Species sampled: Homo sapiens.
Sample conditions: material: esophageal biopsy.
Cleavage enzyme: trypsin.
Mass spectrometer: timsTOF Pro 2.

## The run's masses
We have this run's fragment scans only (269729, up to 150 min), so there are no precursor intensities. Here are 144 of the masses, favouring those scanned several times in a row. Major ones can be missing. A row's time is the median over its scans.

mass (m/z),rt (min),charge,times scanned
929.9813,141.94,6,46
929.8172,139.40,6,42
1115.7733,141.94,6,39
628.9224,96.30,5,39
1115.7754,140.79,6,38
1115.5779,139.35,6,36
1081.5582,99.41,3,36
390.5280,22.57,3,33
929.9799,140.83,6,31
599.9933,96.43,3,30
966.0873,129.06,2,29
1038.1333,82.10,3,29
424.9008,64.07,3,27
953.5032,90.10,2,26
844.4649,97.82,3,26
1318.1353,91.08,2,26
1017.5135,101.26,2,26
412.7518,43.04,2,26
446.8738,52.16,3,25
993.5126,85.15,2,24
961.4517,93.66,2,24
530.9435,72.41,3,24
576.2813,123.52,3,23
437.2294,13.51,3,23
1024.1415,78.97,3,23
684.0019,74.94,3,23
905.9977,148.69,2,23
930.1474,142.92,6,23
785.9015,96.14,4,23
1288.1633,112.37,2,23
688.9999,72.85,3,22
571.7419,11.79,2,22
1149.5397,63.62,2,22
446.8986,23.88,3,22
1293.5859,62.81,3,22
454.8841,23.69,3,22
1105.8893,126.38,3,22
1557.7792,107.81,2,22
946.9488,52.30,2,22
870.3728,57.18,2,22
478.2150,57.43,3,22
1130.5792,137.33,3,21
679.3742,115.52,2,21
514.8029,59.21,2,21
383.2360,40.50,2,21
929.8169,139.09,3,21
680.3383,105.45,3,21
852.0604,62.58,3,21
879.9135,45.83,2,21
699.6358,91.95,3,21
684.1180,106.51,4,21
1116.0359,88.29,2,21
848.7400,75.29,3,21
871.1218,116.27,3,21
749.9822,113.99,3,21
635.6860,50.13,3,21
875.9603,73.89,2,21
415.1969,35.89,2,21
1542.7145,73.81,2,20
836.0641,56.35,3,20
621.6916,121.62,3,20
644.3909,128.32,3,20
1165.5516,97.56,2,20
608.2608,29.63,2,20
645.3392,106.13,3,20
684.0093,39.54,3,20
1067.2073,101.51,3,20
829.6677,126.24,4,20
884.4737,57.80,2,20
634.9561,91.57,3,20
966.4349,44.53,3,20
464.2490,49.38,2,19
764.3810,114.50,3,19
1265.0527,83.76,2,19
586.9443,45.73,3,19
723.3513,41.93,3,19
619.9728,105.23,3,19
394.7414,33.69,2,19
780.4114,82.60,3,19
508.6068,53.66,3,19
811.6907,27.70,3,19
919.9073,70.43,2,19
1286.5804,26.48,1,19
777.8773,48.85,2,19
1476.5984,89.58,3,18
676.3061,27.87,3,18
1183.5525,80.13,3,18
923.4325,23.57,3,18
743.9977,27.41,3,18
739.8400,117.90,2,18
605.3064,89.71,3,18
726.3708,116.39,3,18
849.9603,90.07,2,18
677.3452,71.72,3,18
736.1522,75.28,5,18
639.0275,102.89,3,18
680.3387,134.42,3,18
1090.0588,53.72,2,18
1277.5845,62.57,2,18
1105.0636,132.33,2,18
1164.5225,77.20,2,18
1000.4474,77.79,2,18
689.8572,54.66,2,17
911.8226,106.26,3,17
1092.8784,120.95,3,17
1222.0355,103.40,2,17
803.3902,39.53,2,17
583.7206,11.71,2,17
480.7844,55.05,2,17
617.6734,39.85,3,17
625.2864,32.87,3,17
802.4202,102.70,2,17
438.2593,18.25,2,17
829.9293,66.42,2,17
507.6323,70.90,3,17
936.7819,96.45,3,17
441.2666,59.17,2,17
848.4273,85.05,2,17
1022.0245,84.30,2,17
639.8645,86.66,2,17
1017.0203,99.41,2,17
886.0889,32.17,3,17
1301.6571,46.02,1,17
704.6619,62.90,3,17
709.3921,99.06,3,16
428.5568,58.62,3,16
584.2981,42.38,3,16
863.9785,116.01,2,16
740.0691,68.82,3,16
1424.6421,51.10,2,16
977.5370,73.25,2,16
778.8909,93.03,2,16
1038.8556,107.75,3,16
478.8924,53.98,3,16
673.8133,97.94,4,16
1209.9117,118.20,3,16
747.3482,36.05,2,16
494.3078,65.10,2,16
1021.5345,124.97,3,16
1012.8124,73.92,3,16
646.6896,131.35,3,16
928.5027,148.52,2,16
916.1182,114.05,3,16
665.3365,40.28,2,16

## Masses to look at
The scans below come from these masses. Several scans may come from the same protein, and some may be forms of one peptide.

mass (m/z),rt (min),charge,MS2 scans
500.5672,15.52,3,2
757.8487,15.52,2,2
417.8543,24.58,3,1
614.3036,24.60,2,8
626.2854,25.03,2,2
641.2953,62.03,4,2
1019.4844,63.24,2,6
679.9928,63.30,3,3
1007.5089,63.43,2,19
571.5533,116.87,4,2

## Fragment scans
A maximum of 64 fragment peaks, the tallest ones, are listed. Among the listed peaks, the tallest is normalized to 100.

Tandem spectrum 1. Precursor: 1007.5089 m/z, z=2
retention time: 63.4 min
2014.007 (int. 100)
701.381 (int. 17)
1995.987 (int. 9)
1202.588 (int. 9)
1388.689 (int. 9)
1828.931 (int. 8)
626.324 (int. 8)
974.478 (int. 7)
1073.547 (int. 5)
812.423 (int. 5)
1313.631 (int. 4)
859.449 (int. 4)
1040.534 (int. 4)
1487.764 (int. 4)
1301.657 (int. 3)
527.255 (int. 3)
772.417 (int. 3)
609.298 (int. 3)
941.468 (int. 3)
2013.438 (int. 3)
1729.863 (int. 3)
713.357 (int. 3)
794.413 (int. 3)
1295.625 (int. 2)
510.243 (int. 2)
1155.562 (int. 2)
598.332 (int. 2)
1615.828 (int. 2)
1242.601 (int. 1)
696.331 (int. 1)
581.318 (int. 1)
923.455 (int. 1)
Match: GQVGGQVSVEVDSAPGTDLAK
Certainty: 99%
Also possible: none close
Fragment assignments:
701.381	y7
772.417	y8
859.449	y9
974.478	y10
1073.547	y11
1202.588	y12
1301.657	y13
1388.689	y14
1487.764	y15
1615.828	y16
1729.863	y18
1828.931	y19
527.255	b6
626.324	b7
713.357	b8
812.423	b9
941.468	b10
1040.534	b11
1155.562	b12
1242.601	b13
1313.631	b14
609.298	b7-NH3
696.331	b8-NH3
794.413	b9-H2O
923.455	b10-H2O
1295.625	b14-H2O
598.332	a7
2014.007	precursor

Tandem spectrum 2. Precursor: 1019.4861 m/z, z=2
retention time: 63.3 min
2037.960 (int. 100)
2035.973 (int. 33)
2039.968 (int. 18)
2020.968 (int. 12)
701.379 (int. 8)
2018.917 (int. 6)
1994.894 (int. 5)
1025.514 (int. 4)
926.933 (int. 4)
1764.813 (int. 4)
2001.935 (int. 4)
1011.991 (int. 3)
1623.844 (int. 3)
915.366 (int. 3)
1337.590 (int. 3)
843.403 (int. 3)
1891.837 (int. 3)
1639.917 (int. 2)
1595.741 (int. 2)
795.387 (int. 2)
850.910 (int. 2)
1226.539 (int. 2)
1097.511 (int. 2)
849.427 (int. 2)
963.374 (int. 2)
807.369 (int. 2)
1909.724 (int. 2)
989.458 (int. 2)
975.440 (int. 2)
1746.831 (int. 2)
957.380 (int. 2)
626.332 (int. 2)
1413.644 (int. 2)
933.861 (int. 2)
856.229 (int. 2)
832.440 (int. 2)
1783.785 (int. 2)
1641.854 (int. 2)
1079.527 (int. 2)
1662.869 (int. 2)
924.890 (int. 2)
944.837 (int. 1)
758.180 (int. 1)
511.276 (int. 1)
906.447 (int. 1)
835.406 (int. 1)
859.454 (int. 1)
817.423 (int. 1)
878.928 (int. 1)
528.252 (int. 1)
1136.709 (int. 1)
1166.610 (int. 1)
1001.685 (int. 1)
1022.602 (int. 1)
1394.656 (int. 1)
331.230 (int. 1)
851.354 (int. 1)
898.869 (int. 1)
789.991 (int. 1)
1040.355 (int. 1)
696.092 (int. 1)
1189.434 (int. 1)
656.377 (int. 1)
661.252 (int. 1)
Match: GQVGGQVSVEVDSAPGTDLAK + an aluminium ion in place of three protons (+23.958 Da) (site open)
Certainty: 40%
Also possible: none close
Fragment assignments:
331.230	y3
701.379	y7
859.454	y9
1097.511	y11
1226.539	y12
926.933	y19++
626.332	b7
1337.590	b14
1891.837	b20
1394.656	y14-H2O
795.387	b9-NH3
2037.960	precursor

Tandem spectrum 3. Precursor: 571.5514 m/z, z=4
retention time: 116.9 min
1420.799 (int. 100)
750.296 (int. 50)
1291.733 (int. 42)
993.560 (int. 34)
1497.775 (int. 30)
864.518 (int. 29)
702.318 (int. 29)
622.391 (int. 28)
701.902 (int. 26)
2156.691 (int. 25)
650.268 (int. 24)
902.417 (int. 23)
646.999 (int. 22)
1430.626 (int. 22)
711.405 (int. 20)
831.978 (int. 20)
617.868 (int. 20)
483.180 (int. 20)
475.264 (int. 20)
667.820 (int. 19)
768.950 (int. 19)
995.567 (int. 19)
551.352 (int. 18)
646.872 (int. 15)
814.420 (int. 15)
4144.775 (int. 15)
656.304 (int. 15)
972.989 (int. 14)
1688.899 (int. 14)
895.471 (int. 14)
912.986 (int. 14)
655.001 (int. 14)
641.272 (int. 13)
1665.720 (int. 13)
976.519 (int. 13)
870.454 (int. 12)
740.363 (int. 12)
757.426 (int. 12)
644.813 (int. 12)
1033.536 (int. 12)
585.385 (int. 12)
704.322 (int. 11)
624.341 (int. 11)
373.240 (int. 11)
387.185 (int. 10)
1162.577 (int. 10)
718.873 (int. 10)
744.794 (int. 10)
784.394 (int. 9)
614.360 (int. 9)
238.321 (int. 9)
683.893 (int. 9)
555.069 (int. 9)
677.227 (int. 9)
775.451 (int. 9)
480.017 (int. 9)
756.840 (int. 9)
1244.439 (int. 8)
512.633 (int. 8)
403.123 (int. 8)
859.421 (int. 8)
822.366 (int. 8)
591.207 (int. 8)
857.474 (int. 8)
Match: TDLEM(+31.99)QIEGLKEELAYLKK
Certainty: 40%
Also possible: none close
Fragment assignments:
551.352	y4
622.391	y5
864.518	y7
993.560	y8
617.868	y10++
1420.799	y12
912.986	y15++
750.296	b6
701.902	y12-H2O++
387.185	int. KEE

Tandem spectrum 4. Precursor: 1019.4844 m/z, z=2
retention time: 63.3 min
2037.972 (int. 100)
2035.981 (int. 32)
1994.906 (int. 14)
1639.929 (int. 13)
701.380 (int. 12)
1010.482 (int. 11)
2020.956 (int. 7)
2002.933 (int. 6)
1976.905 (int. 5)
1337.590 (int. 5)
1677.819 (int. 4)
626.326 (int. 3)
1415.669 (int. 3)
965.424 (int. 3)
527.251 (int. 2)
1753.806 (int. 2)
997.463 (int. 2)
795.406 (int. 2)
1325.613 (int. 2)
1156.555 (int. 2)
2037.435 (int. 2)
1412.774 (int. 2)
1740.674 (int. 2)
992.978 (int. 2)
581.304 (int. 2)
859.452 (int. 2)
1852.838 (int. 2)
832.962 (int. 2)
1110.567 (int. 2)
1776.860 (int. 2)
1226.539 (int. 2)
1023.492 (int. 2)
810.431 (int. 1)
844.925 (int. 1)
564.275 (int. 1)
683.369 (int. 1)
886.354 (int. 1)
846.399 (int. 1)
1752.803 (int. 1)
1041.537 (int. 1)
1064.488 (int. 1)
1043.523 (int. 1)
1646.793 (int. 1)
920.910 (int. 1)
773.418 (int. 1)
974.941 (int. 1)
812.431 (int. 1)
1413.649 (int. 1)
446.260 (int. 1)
Against scan 1, the neutral mass is about 23.95 Da heavier. Shared peaks include that scan's b6, b7, b9, y7 and y9. Shifted by that mass: that scan's b10 to 965.424, b11 to 1064.488, b14 to 1337.590, y12 to 1226.539, y13 to 1325.613.
Match: GQVGGQVSVEVDSAPGTDLAK, carrying an aluminium ion in place of three protons (+23.958 Da) at an undetermined site
Certainty: 90%
Also possible: none close
Fragment assignments:
446.260	y4
701.380	y7
859.452	y9
1226.539	y12
1325.613	y13
1753.806	y18
527.251	b6
626.326	b7
812.431	b9
965.424	b10
1064.488	b11
1337.590	b14
683.369	y7-H2O
795.406	b9-NH3
1010.482	precursor-H2O++
2037.972	precursor

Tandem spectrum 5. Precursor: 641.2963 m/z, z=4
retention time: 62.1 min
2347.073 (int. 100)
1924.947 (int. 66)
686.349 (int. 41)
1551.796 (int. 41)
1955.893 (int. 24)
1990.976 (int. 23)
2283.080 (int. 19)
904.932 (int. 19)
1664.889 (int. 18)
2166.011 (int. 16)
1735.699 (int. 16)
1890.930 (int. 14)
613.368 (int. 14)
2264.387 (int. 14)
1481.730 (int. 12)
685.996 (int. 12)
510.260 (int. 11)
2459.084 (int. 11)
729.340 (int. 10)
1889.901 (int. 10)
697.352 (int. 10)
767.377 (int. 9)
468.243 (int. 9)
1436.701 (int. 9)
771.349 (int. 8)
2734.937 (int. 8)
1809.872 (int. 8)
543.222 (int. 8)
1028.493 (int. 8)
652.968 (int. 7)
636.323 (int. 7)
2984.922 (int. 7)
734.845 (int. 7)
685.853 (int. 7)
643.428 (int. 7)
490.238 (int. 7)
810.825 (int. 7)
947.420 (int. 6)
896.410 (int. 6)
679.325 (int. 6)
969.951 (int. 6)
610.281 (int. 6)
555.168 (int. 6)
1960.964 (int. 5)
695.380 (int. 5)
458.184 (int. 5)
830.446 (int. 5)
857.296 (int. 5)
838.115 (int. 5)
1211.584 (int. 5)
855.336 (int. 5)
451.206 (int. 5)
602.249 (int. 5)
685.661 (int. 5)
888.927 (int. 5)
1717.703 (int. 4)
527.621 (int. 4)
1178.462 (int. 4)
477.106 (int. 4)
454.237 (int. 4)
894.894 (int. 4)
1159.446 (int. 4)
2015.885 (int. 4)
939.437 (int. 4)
Match: SQYEVM(+15.99)AEQNRKDAEAWFTSR
Certainty: 90%
Also possible: none close
Fragment assignments:
510.260	y4
767.377	y6
896.410	y7
904.932	y15++
1955.893	y16
685.661	y17+++
2347.073	y19
679.325	y5-NH3
969.951	y16-NH3++
2166.011	y18-H2O
2283.080	y19-CH4SO
1178.462	b10-H2O

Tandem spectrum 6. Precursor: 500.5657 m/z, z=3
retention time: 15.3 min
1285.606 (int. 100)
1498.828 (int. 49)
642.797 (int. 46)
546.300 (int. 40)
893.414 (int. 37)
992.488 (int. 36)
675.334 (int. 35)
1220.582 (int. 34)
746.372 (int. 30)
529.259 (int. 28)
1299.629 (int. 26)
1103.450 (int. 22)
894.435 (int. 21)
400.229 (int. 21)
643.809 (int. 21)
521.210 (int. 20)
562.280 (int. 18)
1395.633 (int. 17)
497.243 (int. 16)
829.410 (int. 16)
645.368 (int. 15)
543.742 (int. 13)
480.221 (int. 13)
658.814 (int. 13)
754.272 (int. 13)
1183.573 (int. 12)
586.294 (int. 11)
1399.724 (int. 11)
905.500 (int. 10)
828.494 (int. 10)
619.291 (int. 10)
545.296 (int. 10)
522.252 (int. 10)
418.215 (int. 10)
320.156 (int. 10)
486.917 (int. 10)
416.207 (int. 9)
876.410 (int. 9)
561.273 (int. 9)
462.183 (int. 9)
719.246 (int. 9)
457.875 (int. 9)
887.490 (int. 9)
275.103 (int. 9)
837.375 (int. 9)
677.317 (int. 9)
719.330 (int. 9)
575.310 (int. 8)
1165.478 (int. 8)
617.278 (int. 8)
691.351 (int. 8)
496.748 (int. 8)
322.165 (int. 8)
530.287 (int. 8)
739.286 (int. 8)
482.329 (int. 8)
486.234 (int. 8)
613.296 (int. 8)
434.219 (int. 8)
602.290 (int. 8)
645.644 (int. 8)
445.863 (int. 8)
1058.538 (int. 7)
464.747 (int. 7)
Match: SQYEVM(+15.99)AEQ(+0.98)NRK
Certainty: 65%
Also possible: SQYEVM(+15.99)AEQN(+0.98)RK 35%
Fragment assignments, assuming the first:
546.300	y4
675.334	y5
746.372	y6
893.414	y7
992.488	y8
496.748	y8++
561.273	y9++
642.797	y10++
400.229	y3-NH3
464.747	y8-CH4SO++
1395.633	y11-NH3

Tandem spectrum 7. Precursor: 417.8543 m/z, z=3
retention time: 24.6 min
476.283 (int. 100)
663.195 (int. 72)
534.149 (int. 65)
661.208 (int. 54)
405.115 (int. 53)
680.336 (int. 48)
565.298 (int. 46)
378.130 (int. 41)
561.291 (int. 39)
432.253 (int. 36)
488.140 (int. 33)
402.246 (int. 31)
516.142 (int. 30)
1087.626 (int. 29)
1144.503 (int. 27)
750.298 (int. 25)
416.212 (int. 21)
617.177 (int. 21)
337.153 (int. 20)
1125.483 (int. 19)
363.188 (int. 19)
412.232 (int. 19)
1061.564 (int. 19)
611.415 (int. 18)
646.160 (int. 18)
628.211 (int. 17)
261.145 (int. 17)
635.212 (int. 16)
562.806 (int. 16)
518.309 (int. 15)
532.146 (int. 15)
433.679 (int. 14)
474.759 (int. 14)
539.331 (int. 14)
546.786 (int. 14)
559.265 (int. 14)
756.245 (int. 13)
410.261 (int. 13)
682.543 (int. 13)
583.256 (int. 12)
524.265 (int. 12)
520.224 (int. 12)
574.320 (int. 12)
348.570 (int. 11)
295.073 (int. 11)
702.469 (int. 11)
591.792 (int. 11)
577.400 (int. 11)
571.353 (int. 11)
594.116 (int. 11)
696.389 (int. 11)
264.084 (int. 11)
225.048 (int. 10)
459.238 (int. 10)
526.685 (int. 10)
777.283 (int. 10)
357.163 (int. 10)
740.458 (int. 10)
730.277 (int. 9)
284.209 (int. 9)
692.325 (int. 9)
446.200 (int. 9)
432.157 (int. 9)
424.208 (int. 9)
Match: NHEEEISTLR plus an aluminium ion in place of three protons (+23.958 Da), site not determined
Certainty: 90%
Also possible: none close
Fragment assignments:
476.283	y4
405.115	b3
534.149	b4
663.195	b5
432.157	b7++
571.353	y5-H2O
516.142	b4-H2O
646.160	b5-NH3

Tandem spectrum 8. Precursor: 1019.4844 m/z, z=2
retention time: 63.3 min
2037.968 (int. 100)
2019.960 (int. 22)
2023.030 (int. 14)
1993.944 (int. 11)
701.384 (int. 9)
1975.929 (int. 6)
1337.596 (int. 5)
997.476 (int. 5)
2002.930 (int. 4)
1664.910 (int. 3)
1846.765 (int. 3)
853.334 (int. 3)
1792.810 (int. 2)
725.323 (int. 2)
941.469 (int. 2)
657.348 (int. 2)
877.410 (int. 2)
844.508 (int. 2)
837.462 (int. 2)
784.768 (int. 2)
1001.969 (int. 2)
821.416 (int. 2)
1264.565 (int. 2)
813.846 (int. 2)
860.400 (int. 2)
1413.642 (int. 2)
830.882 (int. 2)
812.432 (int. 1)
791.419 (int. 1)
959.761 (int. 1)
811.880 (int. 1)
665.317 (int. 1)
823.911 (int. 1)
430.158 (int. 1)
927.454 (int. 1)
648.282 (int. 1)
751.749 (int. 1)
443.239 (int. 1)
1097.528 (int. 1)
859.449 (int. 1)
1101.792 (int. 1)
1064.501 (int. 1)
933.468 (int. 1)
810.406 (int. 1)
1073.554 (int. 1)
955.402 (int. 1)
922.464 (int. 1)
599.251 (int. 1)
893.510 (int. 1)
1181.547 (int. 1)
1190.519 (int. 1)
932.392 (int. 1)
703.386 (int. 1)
Match: GQVGGQVSVEVDSAPGTDLAK and an aluminium ion in place of three protons (+23.958 Da), position not fixed by the fragments
Certainty: 40%
Also possible: none close
Fragment assignments:
701.384	y7
859.449	y9
1073.554	y11
877.410	y18++
812.432	b9
1064.501	b11
1337.596	b14
811.880	y16-NH3++
2037.968	precursor

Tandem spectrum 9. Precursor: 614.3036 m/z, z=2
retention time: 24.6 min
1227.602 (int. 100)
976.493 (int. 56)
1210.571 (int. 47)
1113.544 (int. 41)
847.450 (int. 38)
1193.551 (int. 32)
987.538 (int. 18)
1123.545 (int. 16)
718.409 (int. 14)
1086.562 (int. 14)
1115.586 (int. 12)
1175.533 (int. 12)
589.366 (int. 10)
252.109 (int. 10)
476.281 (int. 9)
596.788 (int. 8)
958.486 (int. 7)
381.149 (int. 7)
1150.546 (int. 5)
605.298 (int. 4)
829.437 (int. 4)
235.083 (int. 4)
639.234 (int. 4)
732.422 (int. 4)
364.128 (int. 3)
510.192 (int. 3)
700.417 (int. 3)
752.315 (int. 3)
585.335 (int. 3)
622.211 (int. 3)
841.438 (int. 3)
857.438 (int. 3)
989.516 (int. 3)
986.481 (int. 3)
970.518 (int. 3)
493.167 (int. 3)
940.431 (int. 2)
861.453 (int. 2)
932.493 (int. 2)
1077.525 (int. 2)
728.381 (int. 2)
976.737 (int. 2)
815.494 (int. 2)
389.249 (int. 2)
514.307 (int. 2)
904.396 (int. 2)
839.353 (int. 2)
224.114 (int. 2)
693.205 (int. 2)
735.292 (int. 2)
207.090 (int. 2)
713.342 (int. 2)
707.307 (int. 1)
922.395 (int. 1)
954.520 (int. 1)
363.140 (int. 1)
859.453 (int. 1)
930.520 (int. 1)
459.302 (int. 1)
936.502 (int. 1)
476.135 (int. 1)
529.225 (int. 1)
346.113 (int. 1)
Compared with scan 7, the neutral mass is about 23.95 Da lighter. The peaks in common include that scan's y4. Moved by the same mass: scan 7's b4 to 510.192, b5 to 639.234.
Match: NHEEEISTLR
Certainty: 99%
Also possible: none close
Fragment assignments:
389.249	y3
476.281	y4
589.366	y5
718.409	y6
847.450	y7
976.493	y8
1113.544	y9
252.109	b2
381.149	b3
510.192	b4
639.234	b5
752.315	b6
839.353	b7
829.437	y7-H2O
958.486	y8-H2O
235.083	b2-NH3
363.140	b3-H2O
364.128	b3-NH3
493.167	b4-NH3
622.211	b5-NH3
735.292	b6-NH3
922.395	b8-H2O
224.114	a2
605.298	precursor-H2O++
Another precursor seems to contribute: LKGDDLQAIKK, charge 2, m/z 614.87; its peaks: y7 815.494, b8 841.438, y8 930.520, b9 954.520, y9 987.538

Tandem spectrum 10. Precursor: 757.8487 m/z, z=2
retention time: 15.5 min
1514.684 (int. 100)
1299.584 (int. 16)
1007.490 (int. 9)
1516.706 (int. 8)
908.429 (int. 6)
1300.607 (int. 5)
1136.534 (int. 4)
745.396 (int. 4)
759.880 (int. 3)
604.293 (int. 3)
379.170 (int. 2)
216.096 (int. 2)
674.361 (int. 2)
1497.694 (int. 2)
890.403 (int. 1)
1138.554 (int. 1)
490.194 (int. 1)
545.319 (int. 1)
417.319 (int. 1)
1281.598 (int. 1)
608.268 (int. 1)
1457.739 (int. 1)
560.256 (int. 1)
Match: SQYEVM(+31.99)AEQNRK
Certainty: 90%
Also possible: none close
Fragment assignments:
545.319	y4
674.361	y5
745.396	y6
908.429	y7
1007.490	y8
1136.534	y9
1299.584	y10
216.096	b2
890.403	y7-H2O
560.256	y9-NH3++
1281.598	y10-H2O
490.194	b4-H2O
1514.684	precursor

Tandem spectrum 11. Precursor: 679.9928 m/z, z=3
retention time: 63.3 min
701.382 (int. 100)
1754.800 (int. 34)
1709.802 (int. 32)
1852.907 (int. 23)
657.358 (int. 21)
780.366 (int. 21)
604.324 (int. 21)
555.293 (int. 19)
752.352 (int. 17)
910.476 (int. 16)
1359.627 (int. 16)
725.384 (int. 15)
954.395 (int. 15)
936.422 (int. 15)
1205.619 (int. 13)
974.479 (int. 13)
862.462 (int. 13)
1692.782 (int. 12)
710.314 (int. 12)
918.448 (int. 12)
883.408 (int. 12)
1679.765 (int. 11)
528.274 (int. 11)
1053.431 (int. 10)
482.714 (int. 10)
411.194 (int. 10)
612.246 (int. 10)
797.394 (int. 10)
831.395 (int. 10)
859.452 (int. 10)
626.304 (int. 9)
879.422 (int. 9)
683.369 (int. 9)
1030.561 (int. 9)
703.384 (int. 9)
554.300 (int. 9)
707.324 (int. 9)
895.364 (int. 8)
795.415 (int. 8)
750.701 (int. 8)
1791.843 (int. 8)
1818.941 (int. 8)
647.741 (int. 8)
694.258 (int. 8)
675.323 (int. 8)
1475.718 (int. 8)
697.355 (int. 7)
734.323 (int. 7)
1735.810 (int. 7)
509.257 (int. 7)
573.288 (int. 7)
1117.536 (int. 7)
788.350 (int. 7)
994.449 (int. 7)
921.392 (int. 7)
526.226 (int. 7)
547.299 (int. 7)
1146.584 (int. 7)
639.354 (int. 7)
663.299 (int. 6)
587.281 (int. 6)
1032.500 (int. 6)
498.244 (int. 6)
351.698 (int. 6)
Match: GQVGGQVSVEVDSAPGTDLAK plus an aluminium ion in place of three protons (+23.958 Da), site not determined
Certainty: 40%
Also possible: none close
Fragment assignments:
547.299	y5
604.324	y6
701.382	y7
859.452	y9
974.479	y10
663.299	y13++
1852.907	y19
683.369	y7-H2O
528.274	y11-H2O++
1679.765	y17-NH3
1735.810	y18-H2O
918.448	y19-NH3++
795.415	b9-NH3

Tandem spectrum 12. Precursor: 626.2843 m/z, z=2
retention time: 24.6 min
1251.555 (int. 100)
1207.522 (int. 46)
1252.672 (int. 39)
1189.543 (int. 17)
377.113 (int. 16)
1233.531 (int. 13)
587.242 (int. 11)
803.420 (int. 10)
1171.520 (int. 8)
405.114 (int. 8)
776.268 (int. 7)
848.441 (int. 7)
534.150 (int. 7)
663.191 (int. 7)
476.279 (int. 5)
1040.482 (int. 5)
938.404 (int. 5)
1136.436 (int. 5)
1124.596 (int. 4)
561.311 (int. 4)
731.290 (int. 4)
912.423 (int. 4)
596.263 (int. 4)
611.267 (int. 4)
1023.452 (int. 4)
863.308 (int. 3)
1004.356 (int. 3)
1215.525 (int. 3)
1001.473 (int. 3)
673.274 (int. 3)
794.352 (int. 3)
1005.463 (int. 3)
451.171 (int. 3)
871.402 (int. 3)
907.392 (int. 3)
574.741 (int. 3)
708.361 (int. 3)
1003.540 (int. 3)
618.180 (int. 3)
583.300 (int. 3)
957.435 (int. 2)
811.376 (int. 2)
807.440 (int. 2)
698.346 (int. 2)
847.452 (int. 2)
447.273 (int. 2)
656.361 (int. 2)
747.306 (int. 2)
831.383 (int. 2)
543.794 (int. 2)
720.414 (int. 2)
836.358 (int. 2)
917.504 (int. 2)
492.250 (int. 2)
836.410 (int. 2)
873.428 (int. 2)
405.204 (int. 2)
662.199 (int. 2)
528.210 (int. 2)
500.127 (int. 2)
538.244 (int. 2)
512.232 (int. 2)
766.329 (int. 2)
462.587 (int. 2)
Same neutral mass and time as scan 7, whose b3, b4, b5 and y4 recur. So this is probably the same peptide, although on its own this scan gives no match.
Match: unidentified

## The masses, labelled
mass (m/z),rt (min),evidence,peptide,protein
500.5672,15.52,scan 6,SQYEVM(+15.99)AEQ(+0.98)NRK (site uncertain),KRT19 (or a close relative)
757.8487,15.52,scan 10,SQYEVM(+31.99)AEQNRK,KRT19 (or a close relative)
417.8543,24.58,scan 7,"NHEEEISTLR and an aluminium ion in place of three protons (+23.958 Da), position not fixed by the fragments",KRT19 (or a close relative)
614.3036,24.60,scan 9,NHEEEISTLR,KRT19 (or a close relative)
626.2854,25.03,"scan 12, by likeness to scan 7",NHEEEISTLR with an aluminium ion in place of three protons (+23.958 Da) (unlocalised),KRT19 (or a close relative)
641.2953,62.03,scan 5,SQYEVM(+15.99)AEQNRKDAEAWFTSR,KRT19 (or a close relative)
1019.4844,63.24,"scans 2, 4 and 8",GQVGGQVSVEVDSAPGTDLAK with an aluminium ion in place of three protons (+23.958 Da); the site is not settled,KRT19 (or a close relative)
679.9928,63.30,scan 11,GQVGGQVSVEVDSAPGTDLAK with an aluminium ion in place of three protons (+23.958 Da); the site is not settled (only a guess),"KRT19 (or a close relative), if the peptide is right"
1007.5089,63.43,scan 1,GQVGGQVSVEVDSAPGTDLAK,KRT19 (or a close relative)
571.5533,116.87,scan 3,TDLEM(+31.99)QIEGLKEELAYLKK (only a guess),"KRT19 (or a close relative), if the peptide is right"

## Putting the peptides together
- Scans 1, 4, 5, 6, 7, 9 and 10: 4 peptides of Keratin, type I cytoskeletal 19 (KRT19, P08727). These scans cover residues 217-247 and 254-274 of its 400 residues. Scans 2, 3, 8 and 11 may belong here too.